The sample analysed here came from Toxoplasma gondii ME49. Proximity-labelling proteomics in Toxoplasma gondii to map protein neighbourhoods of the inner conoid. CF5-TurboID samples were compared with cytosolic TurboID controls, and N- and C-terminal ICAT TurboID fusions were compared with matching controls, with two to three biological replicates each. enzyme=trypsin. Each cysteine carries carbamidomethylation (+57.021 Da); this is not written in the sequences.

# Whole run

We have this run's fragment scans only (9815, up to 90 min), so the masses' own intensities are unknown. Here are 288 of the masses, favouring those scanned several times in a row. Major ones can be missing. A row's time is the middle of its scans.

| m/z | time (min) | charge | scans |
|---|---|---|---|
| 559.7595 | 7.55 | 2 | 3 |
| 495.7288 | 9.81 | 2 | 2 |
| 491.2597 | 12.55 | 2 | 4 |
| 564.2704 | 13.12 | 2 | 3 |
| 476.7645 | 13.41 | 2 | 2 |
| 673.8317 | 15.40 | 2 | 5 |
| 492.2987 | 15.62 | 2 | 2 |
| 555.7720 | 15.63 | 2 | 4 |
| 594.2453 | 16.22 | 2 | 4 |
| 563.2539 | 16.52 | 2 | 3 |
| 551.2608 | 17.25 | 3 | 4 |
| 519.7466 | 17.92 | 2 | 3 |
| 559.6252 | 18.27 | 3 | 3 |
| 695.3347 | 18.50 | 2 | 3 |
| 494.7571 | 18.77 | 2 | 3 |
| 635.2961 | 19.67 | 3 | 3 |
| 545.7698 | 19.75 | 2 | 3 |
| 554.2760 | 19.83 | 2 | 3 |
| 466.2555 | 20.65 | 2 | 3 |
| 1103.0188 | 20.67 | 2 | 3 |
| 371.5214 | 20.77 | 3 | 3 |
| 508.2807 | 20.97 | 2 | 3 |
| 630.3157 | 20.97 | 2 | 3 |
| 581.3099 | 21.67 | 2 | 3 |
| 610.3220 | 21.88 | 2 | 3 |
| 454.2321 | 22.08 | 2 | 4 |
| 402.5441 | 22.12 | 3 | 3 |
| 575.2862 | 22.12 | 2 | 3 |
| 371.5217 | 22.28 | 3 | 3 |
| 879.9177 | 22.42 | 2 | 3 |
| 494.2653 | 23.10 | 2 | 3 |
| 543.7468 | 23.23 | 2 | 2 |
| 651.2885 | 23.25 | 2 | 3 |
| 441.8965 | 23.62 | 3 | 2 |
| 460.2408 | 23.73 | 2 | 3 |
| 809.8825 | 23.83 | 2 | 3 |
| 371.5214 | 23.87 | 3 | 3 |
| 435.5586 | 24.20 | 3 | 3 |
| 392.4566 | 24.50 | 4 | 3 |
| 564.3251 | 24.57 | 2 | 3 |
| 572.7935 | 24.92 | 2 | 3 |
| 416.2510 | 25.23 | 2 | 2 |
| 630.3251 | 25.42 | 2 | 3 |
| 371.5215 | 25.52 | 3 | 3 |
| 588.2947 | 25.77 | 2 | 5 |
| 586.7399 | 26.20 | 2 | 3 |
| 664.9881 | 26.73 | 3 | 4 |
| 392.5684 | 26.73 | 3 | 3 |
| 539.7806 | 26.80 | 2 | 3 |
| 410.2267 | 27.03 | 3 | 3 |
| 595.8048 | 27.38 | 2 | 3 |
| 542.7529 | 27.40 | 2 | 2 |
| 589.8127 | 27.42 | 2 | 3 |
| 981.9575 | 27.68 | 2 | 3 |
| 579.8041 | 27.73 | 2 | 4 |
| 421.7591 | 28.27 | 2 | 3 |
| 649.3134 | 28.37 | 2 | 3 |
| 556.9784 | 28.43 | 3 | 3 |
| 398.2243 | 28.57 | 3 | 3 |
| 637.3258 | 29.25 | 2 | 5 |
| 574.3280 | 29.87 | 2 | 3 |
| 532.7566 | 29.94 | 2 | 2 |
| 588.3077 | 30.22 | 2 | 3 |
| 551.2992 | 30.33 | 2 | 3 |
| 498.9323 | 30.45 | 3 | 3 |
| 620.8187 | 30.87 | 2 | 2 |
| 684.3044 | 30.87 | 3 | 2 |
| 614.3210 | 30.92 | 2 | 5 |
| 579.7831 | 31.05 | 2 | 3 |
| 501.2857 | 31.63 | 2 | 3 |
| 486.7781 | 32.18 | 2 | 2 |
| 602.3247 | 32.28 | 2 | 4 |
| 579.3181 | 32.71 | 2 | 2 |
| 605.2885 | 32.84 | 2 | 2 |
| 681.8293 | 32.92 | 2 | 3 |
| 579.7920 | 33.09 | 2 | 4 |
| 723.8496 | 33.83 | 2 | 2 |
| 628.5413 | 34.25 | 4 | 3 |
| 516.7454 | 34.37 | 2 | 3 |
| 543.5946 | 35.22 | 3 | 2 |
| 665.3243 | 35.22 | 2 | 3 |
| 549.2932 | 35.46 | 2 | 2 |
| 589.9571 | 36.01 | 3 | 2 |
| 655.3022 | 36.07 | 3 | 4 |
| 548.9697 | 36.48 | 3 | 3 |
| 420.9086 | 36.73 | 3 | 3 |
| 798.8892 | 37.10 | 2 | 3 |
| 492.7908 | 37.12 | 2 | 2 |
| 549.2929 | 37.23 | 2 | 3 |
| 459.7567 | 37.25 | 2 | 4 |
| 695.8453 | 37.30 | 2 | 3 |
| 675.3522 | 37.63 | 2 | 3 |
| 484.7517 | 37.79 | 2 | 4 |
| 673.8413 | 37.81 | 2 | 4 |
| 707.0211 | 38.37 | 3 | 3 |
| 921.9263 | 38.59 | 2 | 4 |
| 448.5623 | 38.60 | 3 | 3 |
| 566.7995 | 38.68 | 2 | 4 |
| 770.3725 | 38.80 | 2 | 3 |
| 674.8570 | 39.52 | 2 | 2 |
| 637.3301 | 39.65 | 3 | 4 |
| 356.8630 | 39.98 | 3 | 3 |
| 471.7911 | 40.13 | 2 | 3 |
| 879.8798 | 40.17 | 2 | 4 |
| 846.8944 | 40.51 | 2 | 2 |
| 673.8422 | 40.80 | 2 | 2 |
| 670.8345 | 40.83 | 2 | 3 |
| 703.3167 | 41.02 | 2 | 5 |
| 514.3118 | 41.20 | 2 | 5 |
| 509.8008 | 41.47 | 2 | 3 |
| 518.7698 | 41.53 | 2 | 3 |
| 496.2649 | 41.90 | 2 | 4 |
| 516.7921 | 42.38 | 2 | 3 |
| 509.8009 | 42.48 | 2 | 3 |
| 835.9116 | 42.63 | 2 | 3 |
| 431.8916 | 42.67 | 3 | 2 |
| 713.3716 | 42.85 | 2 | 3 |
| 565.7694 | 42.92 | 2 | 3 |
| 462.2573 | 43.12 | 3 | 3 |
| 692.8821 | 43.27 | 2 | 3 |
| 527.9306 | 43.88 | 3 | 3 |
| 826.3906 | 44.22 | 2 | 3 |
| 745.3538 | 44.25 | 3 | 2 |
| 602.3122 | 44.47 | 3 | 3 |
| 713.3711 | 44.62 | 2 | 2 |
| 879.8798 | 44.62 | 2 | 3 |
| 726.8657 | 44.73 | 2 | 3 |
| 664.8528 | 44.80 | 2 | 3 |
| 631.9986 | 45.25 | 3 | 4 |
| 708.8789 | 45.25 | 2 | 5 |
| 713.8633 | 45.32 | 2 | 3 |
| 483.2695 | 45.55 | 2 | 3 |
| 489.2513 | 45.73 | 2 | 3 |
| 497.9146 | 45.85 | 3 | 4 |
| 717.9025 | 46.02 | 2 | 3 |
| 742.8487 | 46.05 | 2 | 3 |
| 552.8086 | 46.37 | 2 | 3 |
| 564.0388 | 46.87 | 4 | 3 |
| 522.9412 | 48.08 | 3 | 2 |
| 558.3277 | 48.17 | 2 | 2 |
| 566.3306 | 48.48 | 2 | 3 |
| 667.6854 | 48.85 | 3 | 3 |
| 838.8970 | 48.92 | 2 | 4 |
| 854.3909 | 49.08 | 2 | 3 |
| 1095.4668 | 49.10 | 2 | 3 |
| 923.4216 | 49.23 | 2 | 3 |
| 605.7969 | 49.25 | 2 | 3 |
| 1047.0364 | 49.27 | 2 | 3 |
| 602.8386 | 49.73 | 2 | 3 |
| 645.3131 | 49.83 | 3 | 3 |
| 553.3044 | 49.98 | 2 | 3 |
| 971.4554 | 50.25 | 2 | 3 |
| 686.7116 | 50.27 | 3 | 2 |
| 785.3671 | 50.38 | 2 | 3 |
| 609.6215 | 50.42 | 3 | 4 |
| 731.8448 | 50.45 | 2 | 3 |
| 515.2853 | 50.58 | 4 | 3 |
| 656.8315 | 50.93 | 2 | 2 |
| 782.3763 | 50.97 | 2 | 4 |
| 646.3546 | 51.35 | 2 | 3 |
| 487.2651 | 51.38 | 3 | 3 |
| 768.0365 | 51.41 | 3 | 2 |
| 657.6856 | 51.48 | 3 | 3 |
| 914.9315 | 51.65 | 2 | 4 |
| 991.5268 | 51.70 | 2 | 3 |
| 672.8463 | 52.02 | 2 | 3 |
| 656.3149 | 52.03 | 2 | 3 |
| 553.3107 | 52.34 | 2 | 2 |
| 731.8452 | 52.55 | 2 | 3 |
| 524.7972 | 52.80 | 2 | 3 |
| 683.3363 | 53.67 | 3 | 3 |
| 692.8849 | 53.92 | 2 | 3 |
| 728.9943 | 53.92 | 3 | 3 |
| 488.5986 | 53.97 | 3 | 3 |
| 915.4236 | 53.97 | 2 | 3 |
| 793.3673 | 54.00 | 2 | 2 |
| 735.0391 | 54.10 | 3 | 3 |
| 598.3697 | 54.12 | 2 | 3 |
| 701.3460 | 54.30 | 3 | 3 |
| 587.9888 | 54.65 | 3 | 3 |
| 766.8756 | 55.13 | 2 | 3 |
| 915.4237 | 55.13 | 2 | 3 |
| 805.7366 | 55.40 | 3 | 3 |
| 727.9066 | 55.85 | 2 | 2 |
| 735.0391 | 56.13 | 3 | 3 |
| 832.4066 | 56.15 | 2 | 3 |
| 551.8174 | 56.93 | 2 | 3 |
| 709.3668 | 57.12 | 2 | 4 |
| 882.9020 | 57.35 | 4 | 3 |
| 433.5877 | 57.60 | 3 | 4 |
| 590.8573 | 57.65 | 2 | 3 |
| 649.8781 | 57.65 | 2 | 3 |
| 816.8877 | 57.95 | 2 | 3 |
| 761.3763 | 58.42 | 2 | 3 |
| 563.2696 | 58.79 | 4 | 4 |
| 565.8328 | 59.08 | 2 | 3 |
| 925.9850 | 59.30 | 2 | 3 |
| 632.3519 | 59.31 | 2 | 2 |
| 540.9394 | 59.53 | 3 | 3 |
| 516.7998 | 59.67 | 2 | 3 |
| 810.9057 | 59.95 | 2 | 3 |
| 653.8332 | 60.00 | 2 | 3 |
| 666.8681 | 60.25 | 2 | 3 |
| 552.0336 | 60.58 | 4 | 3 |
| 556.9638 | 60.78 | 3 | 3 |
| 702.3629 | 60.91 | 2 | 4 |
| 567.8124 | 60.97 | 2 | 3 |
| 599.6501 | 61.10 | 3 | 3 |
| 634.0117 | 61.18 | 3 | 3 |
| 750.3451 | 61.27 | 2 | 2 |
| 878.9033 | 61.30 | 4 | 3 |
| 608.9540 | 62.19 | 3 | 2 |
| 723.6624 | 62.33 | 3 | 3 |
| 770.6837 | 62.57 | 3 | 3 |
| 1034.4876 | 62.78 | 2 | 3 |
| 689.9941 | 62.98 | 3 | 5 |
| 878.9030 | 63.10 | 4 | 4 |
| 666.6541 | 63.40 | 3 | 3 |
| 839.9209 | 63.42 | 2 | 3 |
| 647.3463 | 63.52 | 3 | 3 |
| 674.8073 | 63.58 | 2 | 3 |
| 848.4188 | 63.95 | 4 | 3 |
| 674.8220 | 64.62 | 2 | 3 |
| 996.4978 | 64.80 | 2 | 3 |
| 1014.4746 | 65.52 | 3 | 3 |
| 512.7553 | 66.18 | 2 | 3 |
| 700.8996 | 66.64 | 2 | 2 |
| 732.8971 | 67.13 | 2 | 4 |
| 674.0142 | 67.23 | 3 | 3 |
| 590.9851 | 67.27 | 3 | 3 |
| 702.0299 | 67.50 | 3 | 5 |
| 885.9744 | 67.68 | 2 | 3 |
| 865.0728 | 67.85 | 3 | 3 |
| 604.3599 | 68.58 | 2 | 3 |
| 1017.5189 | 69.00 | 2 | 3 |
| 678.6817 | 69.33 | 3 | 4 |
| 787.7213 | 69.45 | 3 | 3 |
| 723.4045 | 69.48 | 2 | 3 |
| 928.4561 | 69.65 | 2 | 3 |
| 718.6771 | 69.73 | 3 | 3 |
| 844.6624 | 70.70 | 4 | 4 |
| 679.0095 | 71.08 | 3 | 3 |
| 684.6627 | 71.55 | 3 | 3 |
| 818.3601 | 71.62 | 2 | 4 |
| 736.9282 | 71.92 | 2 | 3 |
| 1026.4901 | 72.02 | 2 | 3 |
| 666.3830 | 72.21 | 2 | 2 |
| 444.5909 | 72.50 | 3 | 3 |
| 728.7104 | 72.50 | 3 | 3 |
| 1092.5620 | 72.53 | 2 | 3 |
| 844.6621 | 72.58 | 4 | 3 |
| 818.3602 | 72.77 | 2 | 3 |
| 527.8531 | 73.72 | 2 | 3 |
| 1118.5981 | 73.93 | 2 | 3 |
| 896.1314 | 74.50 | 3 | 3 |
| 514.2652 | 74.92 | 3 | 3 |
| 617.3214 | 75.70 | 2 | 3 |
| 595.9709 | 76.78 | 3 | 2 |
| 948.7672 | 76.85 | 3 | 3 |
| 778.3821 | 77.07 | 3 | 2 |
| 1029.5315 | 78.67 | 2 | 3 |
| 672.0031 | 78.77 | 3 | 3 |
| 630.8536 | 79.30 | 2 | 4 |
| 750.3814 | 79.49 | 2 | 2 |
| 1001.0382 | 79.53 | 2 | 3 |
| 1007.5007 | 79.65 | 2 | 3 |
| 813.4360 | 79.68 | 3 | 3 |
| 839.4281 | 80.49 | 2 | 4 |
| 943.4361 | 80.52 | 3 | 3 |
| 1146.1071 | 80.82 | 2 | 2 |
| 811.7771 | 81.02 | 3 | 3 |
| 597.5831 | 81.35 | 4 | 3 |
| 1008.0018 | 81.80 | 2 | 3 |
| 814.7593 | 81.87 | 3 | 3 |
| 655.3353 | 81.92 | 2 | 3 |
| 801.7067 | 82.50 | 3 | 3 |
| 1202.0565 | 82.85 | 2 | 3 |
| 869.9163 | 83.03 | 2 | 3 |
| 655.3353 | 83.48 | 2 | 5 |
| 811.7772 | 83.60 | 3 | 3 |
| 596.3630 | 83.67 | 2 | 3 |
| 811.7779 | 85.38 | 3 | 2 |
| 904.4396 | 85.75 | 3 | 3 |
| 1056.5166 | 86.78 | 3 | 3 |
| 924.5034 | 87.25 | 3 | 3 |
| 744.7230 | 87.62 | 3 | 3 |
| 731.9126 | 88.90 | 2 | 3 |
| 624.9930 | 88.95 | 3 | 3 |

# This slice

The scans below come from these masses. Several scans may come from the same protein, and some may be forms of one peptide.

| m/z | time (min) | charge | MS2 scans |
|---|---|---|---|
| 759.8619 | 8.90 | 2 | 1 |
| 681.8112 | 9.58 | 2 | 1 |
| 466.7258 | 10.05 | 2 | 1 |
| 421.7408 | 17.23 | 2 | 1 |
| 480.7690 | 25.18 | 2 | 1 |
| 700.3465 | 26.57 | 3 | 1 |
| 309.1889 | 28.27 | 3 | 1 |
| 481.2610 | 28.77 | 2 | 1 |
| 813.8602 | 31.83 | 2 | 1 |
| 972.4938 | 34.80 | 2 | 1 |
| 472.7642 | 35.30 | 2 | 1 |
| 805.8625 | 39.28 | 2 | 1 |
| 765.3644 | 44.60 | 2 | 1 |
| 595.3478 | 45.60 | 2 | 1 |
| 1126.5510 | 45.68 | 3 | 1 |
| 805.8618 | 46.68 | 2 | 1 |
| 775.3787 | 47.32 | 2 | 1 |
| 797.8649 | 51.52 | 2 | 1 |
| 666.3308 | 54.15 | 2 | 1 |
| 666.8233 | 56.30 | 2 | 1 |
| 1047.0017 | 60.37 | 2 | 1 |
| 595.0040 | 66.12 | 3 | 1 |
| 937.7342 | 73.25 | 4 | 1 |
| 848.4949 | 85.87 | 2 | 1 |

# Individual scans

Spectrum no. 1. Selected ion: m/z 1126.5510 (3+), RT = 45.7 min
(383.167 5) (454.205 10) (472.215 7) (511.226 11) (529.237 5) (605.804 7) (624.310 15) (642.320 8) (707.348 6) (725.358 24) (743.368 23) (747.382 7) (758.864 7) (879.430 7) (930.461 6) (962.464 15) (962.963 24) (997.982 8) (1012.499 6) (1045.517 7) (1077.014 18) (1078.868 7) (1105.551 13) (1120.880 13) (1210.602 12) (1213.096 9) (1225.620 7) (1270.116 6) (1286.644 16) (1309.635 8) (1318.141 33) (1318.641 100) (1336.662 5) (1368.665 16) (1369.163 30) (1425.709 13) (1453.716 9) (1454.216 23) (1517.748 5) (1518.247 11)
What each peak is: 383.167 [b6-H2O], 454.205 [b7-H2O], 472.215 [b7], 511.226 [b8-H2O], 529.237 [b8], 605.804 [y12²⁺], 624.310 [b9-H2O], 642.320 [b9], 725.358 [b10-H2O], 743.368 [b10], 747.382 [y7], 930.461 [y20-CH4SO²⁺], 962.464 [y20²⁺], 962.963 [y20²⁺ 13C], 997.982 [y21²⁺], 1077.014 [y23²⁺], 1120.880 [parent-NH3³⁺], 1210.602 [y12], 1225.620 [b15], 1309.635 [y28-NH3²⁺], 1318.141 [y28²⁺], 1318.641 [y28²⁺ 13C], 1336.662 [y29-CH4SO²⁺], 1368.665 [y29²⁺], 1369.163 [y29²⁺ 13C], 1453.716 [y31²⁺], 1454.216 [y31²⁺ 13C], 1517.748 [y33²⁺], 1518.247 [y33²⁺ 13C]
Putative peptide: SGAGAGAGLTPNTAVGTAPGVCAGATPHASAPGM(ox)LASR 0.90
Protein: AP2 domain transcription factor AP2X-7 (AP2X7, S8GDK2)

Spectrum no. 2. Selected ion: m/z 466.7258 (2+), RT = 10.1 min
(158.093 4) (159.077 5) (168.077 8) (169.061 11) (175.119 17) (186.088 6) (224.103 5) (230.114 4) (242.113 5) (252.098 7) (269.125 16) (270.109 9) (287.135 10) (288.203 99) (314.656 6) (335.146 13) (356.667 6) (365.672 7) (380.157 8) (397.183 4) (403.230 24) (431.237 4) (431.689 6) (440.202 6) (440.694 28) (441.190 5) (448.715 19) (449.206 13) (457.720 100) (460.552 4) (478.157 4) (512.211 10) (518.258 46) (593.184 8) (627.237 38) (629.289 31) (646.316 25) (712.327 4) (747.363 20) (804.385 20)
What each peak is: 158.093 [a2], 159.077 [internal GT], 168.077 [b2-H2O], 169.061 [b2-NH3], 175.119 [y1], 186.088 [b2], 230.114 [internal TQ], 269.125 [b3-H2O], 270.109 [b3-NH3], 287.135 [b3], 288.203 [y2], 314.656 [y5-H2O²⁺], 365.672 [y6-NH3²⁺], 397.183 [b4-H2O], 403.230 [y3], 457.720 [parent-H2O²⁺], 512.211 [b5-H2O], 518.258 [y4], 627.237 [b6-H2O], 629.289 [y5-NH3], 646.316 [y5], 747.363 [y6], 804.385 [y7]
Putative peptide: QGTQDDLR 0.99
Protein: AP2 domain transcription factor AP2X-7 (AP2X7, S8GDK2)

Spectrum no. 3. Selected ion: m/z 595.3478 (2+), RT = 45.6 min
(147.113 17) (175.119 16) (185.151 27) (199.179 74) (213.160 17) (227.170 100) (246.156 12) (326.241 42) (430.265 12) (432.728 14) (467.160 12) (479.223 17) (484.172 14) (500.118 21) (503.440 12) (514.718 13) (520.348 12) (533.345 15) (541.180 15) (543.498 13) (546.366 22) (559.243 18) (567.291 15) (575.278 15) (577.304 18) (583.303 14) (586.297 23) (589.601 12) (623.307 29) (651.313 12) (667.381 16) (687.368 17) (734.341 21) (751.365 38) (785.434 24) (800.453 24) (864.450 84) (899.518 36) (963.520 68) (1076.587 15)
What each peak is: 147.113 [y1], 199.179 [a2], 213.160 [internal LV], 326.241 [b3], 430.265 [y4-CH4SO], 432.728 [y7²⁺], 623.307 [y5], 687.368 [y6-CH4SO], 734.341 [y6-NH3], 751.365 [y6], 800.453 [y7-CH4SO], 864.450 [y7], 899.518 [y8-CH4SO], 963.520 [y8]
Putative peptide: LLVLQESM(ox)IK 0.99
Protein: AP2 domain transcription factor AP2X-7 (AP2X7, S8GDK2)

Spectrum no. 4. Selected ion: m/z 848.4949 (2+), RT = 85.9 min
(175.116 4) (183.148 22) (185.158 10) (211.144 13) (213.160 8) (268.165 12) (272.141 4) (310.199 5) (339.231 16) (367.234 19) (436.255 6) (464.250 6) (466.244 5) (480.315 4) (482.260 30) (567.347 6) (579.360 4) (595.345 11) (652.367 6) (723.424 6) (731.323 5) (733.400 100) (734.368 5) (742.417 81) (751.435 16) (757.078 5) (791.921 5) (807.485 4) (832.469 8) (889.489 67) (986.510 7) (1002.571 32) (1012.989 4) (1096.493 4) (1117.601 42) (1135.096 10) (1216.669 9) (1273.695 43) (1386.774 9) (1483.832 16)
What each peak is: 183.148 [internal PL-CO], 211.144 [internal PL], 213.160 [b2], 268.165 [internal PLG], 367.234 [internal VPLG], 466.244 [y4], 480.315 [b5], 482.260 [internal PLGVD], 595.345 [internal PLGVDI], 733.400 [y7], 742.417 [y15²⁺], 832.469 [y8], 889.489 [y9], 1002.571 [y10], 1117.601 [y11], 1216.669 [y12], 1273.695 [y13], 1386.774 [y14], 1483.832 [y15]
Putative peptide: LVPLGVDIGVPGLSGFR 0.99
Protein: NOL1/NOP2/sun family protein (TGME49_288530, S8EZR0)

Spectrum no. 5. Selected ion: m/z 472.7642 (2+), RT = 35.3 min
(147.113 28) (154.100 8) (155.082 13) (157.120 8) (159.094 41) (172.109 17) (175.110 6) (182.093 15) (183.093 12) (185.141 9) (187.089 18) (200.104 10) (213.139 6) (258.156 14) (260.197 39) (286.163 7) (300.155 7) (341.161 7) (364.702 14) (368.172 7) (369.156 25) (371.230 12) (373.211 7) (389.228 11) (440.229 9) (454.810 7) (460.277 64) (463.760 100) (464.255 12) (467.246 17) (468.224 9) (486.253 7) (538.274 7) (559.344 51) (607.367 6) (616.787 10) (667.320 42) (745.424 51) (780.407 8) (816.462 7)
What each peak is: 147.113 [y1], 159.094 [imm(W)], 172.109 [a2], 182.093 [b2-H2O], 200.104 [b2], 260.197 [y2], 300.155 [internal VAE], 364.702 [y6-NH3²⁺], 368.172 [b3-H2O], 369.156 [b3-NH3], 371.230 [y3-H2O], 373.211 [y6²⁺], 460.277 [y4], 463.760 [parent-H2O²⁺], 464.255 [parent-NH3²⁺], 468.224 [b4-NH3], 538.274 [b5-H2O], 559.344 [y5], 667.320 [b6-H2O], 745.424 [y6], 780.407 [b7-H2O], 816.462 [y7]
Putative peptide: QAWVAEIK 0.99
Protein: AP2 domain transcription factor AP2X-7 (AP2X7, S8GDK2)

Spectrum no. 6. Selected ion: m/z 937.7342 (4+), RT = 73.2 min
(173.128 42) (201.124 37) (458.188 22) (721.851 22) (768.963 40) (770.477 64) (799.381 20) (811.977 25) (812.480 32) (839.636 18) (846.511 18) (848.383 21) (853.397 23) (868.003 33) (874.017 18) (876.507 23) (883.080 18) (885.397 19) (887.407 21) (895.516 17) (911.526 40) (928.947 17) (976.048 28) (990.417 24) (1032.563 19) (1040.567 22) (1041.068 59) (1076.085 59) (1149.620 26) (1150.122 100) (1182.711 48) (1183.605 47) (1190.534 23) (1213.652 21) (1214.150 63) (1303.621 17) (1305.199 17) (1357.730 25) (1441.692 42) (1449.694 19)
What each peak is: 173.128 [a2], 201.124 [b2], 458.188 [internal EEAQ], 770.477 [y8], 811.977 [y16²⁺], 812.480 [y16²⁺ 13C], 887.407 [b9], 911.526 [y18²⁺], 976.048 [y19²⁺], 1040.567 [y20²⁺], 1041.068 [y20²⁺ 13C], 1076.085 [y21²⁺], 1149.620 [y22²⁺], 1150.122 [y22²⁺ 13C], 1182.711 [y12], 1190.534 [b12-H2O], 1213.652 [y23²⁺], 1214.150 [y23²⁺ 13C], 1303.621 [b13-H2O], 1305.199 [y25-NH3²⁺], 1449.694 [b14]
Putative peptide: VTPSASDQTFSSIQFAEEAQSPQKPTTLPALLTAGK via the M+1 peak 0.90
Protein: AP2 domain transcription factor AP2X-7 (AP2X7, S8GDK2)

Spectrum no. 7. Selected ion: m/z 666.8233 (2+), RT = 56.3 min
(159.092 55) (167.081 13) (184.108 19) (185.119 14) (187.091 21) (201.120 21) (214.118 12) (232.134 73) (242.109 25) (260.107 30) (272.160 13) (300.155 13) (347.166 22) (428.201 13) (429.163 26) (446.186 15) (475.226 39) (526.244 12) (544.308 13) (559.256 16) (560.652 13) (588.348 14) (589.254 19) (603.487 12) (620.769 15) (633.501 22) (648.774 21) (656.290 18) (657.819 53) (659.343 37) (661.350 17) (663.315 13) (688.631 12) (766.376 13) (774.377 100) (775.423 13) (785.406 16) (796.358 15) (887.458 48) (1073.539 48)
What each peak is: 159.092 [imm(W)], 260.107 [b2], 300.155 [internal LDA], 347.166 [y3], 429.163 [b3-NH3], 446.186 [b3], 475.226 [y4], 656.290 [b5-H2O], 657.819 [parent-H2O²⁺], 659.343 [y6], 774.377 [y7], 887.458 [y8], 1073.539 [y9]
Putative peptide: QMWLDAIQN(deam)GR 0.85
Protein: AP2 domain transcription factor AP2X-7 (AP2X7, S8GDK2)

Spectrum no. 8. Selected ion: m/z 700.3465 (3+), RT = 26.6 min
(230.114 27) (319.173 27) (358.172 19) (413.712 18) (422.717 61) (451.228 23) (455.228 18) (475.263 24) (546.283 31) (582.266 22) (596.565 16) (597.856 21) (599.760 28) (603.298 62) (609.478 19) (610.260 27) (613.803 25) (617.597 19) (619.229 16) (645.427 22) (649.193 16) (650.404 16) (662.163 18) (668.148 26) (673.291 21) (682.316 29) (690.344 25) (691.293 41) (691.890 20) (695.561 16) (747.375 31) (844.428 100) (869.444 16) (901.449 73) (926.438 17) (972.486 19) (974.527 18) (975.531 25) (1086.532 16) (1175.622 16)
What each peak is: 230.114 [b2], 319.173 [y3], 358.172 [b3], 413.712 [y10-H2O²⁺], 422.717 [y10²⁺], 451.228 [y11²⁺], 475.263 [y5], 747.375 [y9], 844.428 [y10], 869.444 [b9], 901.449 [y11], 972.486 [y12], 1086.532 [y13]
Putative peptide: TQQGGVGLQGSNAGPGSGAGVGSR 0.90
Protein: AP2 domain transcription factor AP2X-7 (AP2X7, S8GDK2)

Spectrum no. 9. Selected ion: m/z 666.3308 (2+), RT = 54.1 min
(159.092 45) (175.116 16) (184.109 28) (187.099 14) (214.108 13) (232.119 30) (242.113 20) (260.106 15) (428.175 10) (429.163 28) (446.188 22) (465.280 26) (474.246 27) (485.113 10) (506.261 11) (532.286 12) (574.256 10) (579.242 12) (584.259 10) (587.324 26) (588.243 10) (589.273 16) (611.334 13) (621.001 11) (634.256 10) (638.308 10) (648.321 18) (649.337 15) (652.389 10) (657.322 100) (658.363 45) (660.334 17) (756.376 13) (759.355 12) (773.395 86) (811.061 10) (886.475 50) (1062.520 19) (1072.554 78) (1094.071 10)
Against scan 7, this peptide measures about 0.99 Da lighter. The peaks in common include scan 7's b2 and b3. Moved by the same mass: scan 7's y4 to 474.246, y6 to 658.363, y7 to 773.395, y8 to 886.475, y9 to 1072.554.
What each peak is: 159.092 [imm(W)], 175.116 [y1], 260.106 [b2], 428.175 [b3-H2O], 429.163 [b3-NH3], 446.188 [b3], 474.246 [y4], 587.324 [y5], 657.322 [parent-H2O²⁺], 658.363 [y6], 756.376 [y7-NH3], 773.395 [y7], 886.475 [y8], 1072.554 [y9]
Putative peptide: QMWLDAIQNGR 0.99
Protein: AP2 domain transcription factor AP2X-7 (AP2X7, S8GDK2)

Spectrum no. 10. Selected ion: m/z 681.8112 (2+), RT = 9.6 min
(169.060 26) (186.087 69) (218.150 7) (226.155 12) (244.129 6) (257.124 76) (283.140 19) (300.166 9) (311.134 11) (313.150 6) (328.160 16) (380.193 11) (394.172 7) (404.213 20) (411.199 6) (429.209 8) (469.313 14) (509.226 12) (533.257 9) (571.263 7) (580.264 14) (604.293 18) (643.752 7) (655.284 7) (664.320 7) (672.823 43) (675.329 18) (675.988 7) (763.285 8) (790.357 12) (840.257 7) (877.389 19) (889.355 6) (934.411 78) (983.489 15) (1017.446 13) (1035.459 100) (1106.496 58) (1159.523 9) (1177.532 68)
What each peak is: 169.060 [b2-NH3], 186.087 [b2], 218.150 [y2], 244.129 [internal AAT], 257.124 [b3], 300.166 [a4], 311.134 [b4-NH3], 328.160 [b4], 404.213 [y4], 411.199 [b5-H2O], 429.209 [b5], 509.226 [y11-H2O²⁺], 533.257 [y5], 580.264 [y13-H2O²⁺], 604.293 [y6], 675.329 [y7], 790.357 [y8], 877.389 [y9], 934.411 [y10], 1017.446 [y11-H2O], 1035.459 [y11], 1106.496 [y12], 1159.523 [y13-H2O], 1177.532 [y13]
Putative peptide: GQAATGSDAAEGEAK 0.99
Protein: AP2 domain transcription factor AP2X-7 (AP2X7, S8GDK2)

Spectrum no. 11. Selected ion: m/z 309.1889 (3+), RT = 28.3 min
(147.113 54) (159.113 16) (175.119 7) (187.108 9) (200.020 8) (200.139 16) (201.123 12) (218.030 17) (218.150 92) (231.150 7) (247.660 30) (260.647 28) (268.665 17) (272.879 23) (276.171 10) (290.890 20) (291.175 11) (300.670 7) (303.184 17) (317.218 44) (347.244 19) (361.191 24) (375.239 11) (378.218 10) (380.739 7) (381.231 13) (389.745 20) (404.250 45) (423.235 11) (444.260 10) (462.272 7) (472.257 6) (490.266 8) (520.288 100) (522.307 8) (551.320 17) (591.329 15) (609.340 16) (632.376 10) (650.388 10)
What each peak is: 147.113 [y1], 159.113 [y3²⁺], 187.108 [internal SV], 200.139 [y2-H2O], 201.123 [y2-NH3], 218.150 [y2], 276.171 [b2], 303.184 [parent-H2O³⁺], 317.218 [y3], 347.244 [a3], 375.239 [b3], 380.739 [y7-H2O²⁺], 381.231 [y7-NH3²⁺], 389.745 [y7²⁺], 404.250 [y4], 462.272 [internal KVFS], 522.307 [b4], 551.320 [y5], 591.329 [b5-H2O], 609.340 [b5], 632.376 [y6-H2O], 650.388 [y6]
Putative peptide: FKVFSVAK 0.99
Protein: AP2 domain transcription factor AP2X-7 (AP2X7, S8GDK2)

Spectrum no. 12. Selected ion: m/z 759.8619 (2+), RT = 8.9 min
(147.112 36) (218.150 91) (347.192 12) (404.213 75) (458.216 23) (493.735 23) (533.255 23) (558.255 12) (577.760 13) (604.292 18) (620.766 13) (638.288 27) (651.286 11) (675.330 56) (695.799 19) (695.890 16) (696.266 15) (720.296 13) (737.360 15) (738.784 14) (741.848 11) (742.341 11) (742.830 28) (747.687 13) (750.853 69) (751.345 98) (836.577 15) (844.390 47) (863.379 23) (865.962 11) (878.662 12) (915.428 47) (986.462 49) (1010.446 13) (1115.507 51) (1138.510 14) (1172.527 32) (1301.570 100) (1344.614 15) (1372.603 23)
Compared with scan 10, the neutral mass is about 156.10 Da heavier. Shared peaks include that scan's y2, y4, y5, y6 and y7.
What each peak is: 147.112 [y1], 218.150 [y2], 347.192 [y3], 404.213 [y4], 458.216 [b10²⁺], 493.735 [b11²⁺], 533.255 [y5], 558.255 [b12²⁺], 577.760 [b13-H2O²⁺], 604.292 [y6], 651.286 [b14²⁺], 675.330 [y7], 750.853 [parent-H2O²⁺], 751.345 [parent-NH3²⁺], 844.390 [b9], 915.428 [b10], 986.462 [b11], 1115.507 [b12], 1172.527 [b13], 1301.570 [b14], 1344.614 [a15], 1372.603 [b15]
Putative peptide: RGQAATGSDAAEGEAK 0.90
Protein: AP2 domain transcription factor AP2X-7 (AP2X7, S8GDK2)

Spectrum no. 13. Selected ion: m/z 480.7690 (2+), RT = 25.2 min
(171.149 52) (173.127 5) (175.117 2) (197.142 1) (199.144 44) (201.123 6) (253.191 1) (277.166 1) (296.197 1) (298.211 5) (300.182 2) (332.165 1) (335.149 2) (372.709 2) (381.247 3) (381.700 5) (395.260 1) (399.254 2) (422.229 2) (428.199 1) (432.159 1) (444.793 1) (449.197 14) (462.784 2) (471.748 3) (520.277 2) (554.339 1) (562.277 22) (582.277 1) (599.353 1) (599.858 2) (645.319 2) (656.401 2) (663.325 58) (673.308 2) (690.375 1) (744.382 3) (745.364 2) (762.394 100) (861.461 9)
What each peak is: 171.149 [a2], 173.127 [internal VT-CO], 175.117 [y1], 199.144 [b2], 201.123 [internal VT], 298.211 [b3], 332.165 [y5²⁺], 335.149 [y2], 381.247 [b4-H2O], 381.700 [y6²⁺], 399.254 [b4], 422.229 [y7-H2O²⁺], 449.197 [y3], 562.277 [y4], 645.319 [y5-H2O], 663.325 [y5], 744.382 [y6-H2O], 745.364 [y6-NH3], 762.394 [y6], 861.461 [y7]
Putative peptide: VVVTLNCR 0.99
Protein: AP2 domain transcription factor AP2X-7 (AP2X7, S8GDK2)

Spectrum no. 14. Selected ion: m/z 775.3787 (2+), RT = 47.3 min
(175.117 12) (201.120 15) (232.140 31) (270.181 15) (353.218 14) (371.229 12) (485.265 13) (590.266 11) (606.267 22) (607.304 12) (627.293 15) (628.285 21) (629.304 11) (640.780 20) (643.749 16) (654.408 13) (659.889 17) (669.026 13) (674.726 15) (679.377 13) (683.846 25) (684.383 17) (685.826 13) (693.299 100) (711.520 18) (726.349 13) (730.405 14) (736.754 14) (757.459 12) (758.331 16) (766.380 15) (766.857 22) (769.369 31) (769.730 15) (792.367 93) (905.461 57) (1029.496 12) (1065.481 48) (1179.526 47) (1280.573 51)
What each peak is: 175.117 [y1], 232.140 [y2], 270.181 [b3], 353.218 [b4-H2O], 371.229 [b4], 590.266 [y10²⁺], 606.267 [y5], 627.293 [b6-H2O], 693.299 [y6], 766.857 [parent-NH3²⁺], 792.367 [y7], 1065.481 [y9], 1179.526 [y10], 1280.573 [y11]
Putative peptide: LGVTNCIVSCVDGR 0.99
Protein: NOL1/NOP2/sun family protein (TGME49_288530, S8EZR0)

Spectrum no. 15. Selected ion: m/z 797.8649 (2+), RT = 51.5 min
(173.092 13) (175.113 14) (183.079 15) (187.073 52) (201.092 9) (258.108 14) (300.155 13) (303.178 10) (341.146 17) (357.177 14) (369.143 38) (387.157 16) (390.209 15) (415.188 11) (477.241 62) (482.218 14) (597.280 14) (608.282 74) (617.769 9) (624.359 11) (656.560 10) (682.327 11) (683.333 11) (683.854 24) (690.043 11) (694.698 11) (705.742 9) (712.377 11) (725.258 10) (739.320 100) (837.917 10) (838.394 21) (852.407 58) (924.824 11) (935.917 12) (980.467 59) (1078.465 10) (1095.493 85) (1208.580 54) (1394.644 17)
What each peak is: 173.092 [a2], 183.079 [b2-H2O], 187.073 [internal GE], 258.108 [b3], 300.155 [internal GEL], 303.178 [y2], 357.177 [internal LDQ], 369.143 [b4-H2O], 390.209 [y3], 477.241 [y4], 608.282 [y5], 739.320 [y6], 838.394 [b8-H2O], 852.407 [y7], 980.467 [y8], 1078.465 [y9-NH3], 1095.493 [y9], 1208.580 [y10], 1394.644 [y12]
Putative peptide: EAGELDQLMMSSQR 0.99
Protein: AP2 domain transcription factor AP2X-7 (AP2X7, S8GDK2)

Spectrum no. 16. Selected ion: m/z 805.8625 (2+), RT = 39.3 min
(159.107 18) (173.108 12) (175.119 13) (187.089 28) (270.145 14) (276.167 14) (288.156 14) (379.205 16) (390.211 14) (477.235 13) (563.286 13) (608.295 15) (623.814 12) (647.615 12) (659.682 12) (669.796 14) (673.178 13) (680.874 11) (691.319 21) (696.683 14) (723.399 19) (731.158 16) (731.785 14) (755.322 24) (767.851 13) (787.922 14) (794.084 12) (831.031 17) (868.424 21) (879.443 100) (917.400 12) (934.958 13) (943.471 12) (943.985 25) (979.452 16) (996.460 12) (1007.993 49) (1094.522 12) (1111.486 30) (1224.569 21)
Compared with scan 15, this peptide measures about 16.00 Da heavier. Recurring here: that scan's y3. Shifted by that mass: that scan's y6 to 755.322, y8 to 996.460, y9 to 1111.486, y10 to 1224.569.
What each peak is: 175.119 [y1], 390.211 [y3], 691.319 [y6-CH4SO], 755.322 [y6], 996.460 [y8], 1111.486 [y9], 1224.569 [y10]
Putative peptide: EAGELDQLM(ox)MSSQR 0.55; alternatively EAGELDQLMM(ox)SSQR 0.45
Protein: AP2 domain transcription factor AP2X-7 (AP2X7, S8GDK2)

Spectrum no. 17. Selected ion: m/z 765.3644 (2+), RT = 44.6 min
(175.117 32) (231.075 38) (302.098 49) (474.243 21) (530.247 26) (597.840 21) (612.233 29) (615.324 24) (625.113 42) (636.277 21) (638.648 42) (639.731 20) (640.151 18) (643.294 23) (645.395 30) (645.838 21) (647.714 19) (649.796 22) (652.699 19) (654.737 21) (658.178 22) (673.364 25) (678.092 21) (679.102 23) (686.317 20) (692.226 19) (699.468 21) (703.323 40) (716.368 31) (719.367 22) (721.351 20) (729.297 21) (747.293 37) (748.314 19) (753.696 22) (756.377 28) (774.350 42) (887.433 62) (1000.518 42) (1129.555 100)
What each peak is: nothing assigned
Putative peptide: no confident match

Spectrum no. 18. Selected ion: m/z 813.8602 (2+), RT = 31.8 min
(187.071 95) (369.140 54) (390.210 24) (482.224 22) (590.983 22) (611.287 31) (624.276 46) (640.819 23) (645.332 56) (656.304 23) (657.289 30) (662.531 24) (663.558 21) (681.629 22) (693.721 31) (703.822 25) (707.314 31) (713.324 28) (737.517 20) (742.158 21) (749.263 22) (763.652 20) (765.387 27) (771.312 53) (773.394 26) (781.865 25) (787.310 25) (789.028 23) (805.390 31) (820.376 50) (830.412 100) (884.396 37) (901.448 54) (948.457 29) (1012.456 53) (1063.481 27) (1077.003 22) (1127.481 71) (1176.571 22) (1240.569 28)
Compared with scan 15, the neutral mass is about 31.99 Da heavier. Shared peaks include that scan's y3. Shifted by that mass: scan 15's y6 to 771.312, y7 to 884.396, y8 to 1012.456, y9 to 1127.481, y10 to 1240.569.
What each peak is: 369.140 [b4-H2O], 390.210 [y3], 482.224 [b5-H2O], 624.276 [y5], 707.314 [y6-CH4SO], 771.312 [y6], 884.396 [y7], 948.457 [y8-CH4SO], 1012.456 [y8], 1063.481 [y9-CH4SO], 1127.481 [y9], 1176.571 [y10-CH4SO], 1240.569 [y10]
Putative peptide: EAGELDQLM(ox)M(ox)SSQR 0.99
Protein: AP2 domain transcription factor AP2X-7 (AP2X7, S8GDK2)

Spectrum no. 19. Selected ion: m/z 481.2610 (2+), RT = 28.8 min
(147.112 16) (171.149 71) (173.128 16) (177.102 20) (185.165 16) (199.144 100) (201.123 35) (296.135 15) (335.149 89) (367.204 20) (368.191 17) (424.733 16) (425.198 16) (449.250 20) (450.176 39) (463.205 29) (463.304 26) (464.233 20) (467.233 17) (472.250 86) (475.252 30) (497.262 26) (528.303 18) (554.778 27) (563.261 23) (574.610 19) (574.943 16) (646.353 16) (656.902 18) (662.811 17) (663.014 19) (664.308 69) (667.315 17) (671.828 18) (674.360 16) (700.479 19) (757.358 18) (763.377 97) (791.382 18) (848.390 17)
Against scan 13, this peptide measures about 0.98 Da heavier. Shared peaks include that scan's b2 and y2. Shifted by that mass: scan 13's y3 to 450.176, y4 to 563.261, y5 to 664.308, y6 to 763.377.
What each peak is: 171.149 [a2], 173.128 [internal VT-CO], 199.144 [b2], 201.123 [internal VT], 335.149 [y2], 450.176 [y3], 472.250 [parent-H2O²⁺], 563.261 [y4], 664.308 [y5], 763.377 [y6]
Putative peptide: VVVTLN(deam)CR 0.99
Protein: AP2 domain transcription factor AP2X-7 (AP2X7, S8GDK2)

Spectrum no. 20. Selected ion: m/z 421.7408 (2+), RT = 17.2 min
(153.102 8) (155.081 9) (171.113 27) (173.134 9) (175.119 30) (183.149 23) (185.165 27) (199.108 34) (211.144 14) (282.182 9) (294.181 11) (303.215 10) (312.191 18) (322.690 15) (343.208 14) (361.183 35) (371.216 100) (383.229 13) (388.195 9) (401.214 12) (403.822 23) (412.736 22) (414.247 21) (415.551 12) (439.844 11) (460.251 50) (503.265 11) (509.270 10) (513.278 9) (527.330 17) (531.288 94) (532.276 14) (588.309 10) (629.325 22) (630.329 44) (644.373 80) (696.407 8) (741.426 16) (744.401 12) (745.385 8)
What each peak is: 171.113 [a2], 175.119 [y1], 183.149 [internal PL-CO], 199.108 [b2], 211.144 [internal PL], 282.182 [internal PLA], 294.181 [b3-H2O], 312.191 [b3], 322.690 [y6²⁺], 361.183 [y3], 371.216 [y7²⁺], 383.229 [b4], 412.736 [parent-H2O²⁺], 460.251 [y4], 513.278 [y5-H2O], 531.288 [y5], 644.373 [y6], 741.426 [y7]
Putative peptide: TPLAVGER 0.99
Protein: WD domain, G-beta repeat-containing protein (TGME49_240850, A0A125YLA2)

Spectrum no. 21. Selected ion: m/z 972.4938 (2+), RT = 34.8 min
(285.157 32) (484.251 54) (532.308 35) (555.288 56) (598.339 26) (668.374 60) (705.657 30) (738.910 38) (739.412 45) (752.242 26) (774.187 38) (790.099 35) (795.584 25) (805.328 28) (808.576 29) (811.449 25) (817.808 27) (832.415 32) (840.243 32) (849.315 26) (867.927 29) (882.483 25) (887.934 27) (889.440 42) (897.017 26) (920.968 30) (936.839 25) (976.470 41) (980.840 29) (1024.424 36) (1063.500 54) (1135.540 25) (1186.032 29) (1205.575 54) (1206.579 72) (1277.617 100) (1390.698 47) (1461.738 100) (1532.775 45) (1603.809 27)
What each peak is: 484.251 [b6], 532.308 [y6], 555.288 [b7], 668.374 [b8], 739.412 [b9], 832.415 [y9], 889.440 [y10], 976.470 [y11], 1063.500 [y12], 1205.575 [y14], 1206.579 [y14 13C]
Putative peptide: AAAQAAALAAASSGGQDGAASVK 0.90
Protein: AP2 domain transcription factor AP2X-7 (AP2X7, S8GDK2)

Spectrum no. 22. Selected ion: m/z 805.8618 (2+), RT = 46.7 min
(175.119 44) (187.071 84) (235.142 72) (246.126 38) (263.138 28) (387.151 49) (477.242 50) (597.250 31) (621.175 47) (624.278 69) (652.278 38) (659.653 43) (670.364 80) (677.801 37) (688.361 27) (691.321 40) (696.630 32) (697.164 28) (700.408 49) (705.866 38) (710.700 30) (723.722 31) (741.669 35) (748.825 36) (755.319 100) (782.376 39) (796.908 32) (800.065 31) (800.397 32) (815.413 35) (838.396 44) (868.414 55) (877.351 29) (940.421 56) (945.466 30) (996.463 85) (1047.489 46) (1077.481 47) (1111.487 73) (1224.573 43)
Compared with scan 18, this peptide measures about 16.00 Da lighter. Recurring here: that scan's y5. Shifted by that mass: that scan's y6 to 755.319, y8 to 996.463, y9 to 1111.487, y10 to 1224.573.
What each peak is: 175.119 [y1], 387.151 [b4], 477.242 [y4], 597.250 [b6-H2O], 624.278 [y5], 691.321 [y6-CH4SO], 755.319 [y6], 838.396 [b8-H2O], 996.463 [y8], 1047.489 [y9-CH4SO], 1111.487 [y9], 1224.573 [y10]
Putative peptide: EAGELDQLMM(ox)SSQR 0.98
Protein: AP2 domain transcription factor AP2X-7 (AP2X7, S8GDK2)

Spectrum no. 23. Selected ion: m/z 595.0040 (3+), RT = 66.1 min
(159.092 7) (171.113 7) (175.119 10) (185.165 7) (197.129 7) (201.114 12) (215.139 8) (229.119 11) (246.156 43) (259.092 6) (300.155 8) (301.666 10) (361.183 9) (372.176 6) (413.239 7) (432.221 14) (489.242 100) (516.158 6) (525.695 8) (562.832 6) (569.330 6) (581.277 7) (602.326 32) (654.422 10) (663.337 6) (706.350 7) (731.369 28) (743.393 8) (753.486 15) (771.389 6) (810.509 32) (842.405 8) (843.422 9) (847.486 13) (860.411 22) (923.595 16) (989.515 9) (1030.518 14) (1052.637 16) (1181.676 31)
What each peak is: 171.113 [internal GL], 175.119 [y1], 246.156 [y2], 259.092 [internal EE], 300.155 [internal GLE], 301.666 [y6²⁺], 361.183 [y3], 372.176 [internal LEE], 413.239 [internal GLEI], 432.221 [y4], 489.242 [y5], 602.326 [y6], 654.422 [b6], 731.369 [y7], 753.486 [b7], 810.509 [b8], 842.405 [y8-H2O], 860.411 [y8], 923.595 [b9], 1030.518 [y10], 1052.637 [b10], 1181.676 [b11]
Putative peptide: IKGLEIVGLEELGADAR 0.99
Protein: WD domain, G-beta repeat-containing protein (TGME49_240850, A0A125YLA2)

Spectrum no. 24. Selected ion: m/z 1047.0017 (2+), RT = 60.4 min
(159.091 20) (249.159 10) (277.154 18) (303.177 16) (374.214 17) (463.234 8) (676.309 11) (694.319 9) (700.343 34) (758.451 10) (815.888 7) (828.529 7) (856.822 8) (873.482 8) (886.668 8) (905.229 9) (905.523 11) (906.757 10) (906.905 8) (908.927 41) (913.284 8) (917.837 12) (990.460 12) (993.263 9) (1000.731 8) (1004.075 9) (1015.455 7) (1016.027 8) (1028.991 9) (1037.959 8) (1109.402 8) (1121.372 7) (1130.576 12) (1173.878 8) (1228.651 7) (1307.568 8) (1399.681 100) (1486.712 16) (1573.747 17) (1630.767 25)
What each peak is: 159.091 [imm(W)], 249.159 [a2], 277.154 [b2], 303.177 [y3], 374.214 [y4], 463.234 [b3], 676.309 [b6-H2O], 694.319 [b6], 700.343 [y14²⁺], 758.451 [y8], 815.888 [y17²⁺], 873.482 [y9], 908.927 [y18²⁺], 990.460 [y19²⁺], 1130.576 [y11], 1399.681 [y14], 1486.712 [y15], 1573.747 [y16], 1630.767 [y17]
Putative peptide: IYWGSSPGDEQDASLLAAGR 0.99
Protein: AP2 domain transcription factor AP2X-7 (AP2X7, S8GDK2)

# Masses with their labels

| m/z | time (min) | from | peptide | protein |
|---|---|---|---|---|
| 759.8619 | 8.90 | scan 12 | RGQAATGSDAAEGEAK | AP2X7 |
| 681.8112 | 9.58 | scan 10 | GQAATGSDAAEGEAK | AP2X7 |
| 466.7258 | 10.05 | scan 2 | QGTQDDLR | AP2X7 |
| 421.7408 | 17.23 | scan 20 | TPLAVGER | WD domain, G-beta repeat-containing protein (A0A125YLA2) |
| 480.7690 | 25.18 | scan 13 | VVVTLNCR | AP2X7 |
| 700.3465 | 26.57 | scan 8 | TQQGGVGLQGSNAGPGSGAGVGSR | AP2X7 |
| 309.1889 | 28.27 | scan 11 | FKVFSVAK | AP2X7 |
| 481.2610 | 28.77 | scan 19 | VVVTLN(deam)CR | AP2X7 |
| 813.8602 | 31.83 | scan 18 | EAGELDQLM(ox)M(ox)SSQR | AP2X7 |
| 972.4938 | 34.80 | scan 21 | AAAQAAALAAASSGGQDGAASVK | AP2X7 |
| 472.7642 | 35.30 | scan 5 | QAWVAEIK | AP2X7 |
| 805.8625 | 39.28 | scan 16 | EAGELDQLM(ox)MSSQR (site uncertain) | AP2X7 |
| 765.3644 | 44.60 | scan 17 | no label | - |
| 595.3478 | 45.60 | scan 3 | LLVLQESM(ox)IK | AP2X7 |
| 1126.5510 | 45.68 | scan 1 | SGAGAGAGLTPNTAVGTAPGVCAGATPHASAPGM(ox)LASR | AP2X7 |
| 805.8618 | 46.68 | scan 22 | EAGELDQLMM(ox)SSQR | AP2X7 |
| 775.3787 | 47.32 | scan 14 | LGVTNCIVSCVDGR | NOL1/NOP2/sun family protein (S8EZR0) |
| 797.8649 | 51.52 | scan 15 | EAGELDQLMMSSQR | AP2X7 |
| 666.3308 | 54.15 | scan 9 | QMWLDAIQNGR | AP2X7 |
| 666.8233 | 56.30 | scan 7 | QMWLDAIQN(deam)GR | AP2X7 |
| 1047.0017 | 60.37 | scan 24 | IYWGSSPGDEQDASLLAAGR | AP2X7 |
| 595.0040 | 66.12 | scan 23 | IKGLEIVGLEELGADAR | WD domain, G-beta repeat-containing protein (A0A125YLA2) |
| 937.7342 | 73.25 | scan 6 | VTPSASDQTFSSIQFAEEAQSPQKPTTLPALLTAGK via the M+1 peak | AP2X7 |
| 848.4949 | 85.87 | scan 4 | LVPLGVDIGVPGLSGFR | NOL1/NOP2/sun family protein (S8EZR0) |

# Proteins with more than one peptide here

- Scans 1, 2, 3, 5, 6, 7, 8, 9, 10, 11, 12, 13, 15, 16, 18, 19, 21, 22 and 24: 14 peptides of AP2 domain transcription factor AP2X-7 (AP2X7, S8GDK2). These scans cover residues 218-235, 252-287, 291-306, 370-392, 542-549, 556-563, 585-598, 621-628, 653-663, 692-729, 1270-1293 and 1388-1407 of its 1869 residues.
- Scans 4 and 14: 2 peptides of NOL1/NOP2/sun family protein (TGME49_288530, S8EZR0). These scans cover residues 435-448 and 542-558 of its 804 residues.
- Scans 20 and 23: 2 peptides of WD domain, G-beta repeat-containing protein (TGME49_240850, A0A125YLA2). These scans cover residues 212-219 and 331-347 of its 548 residues.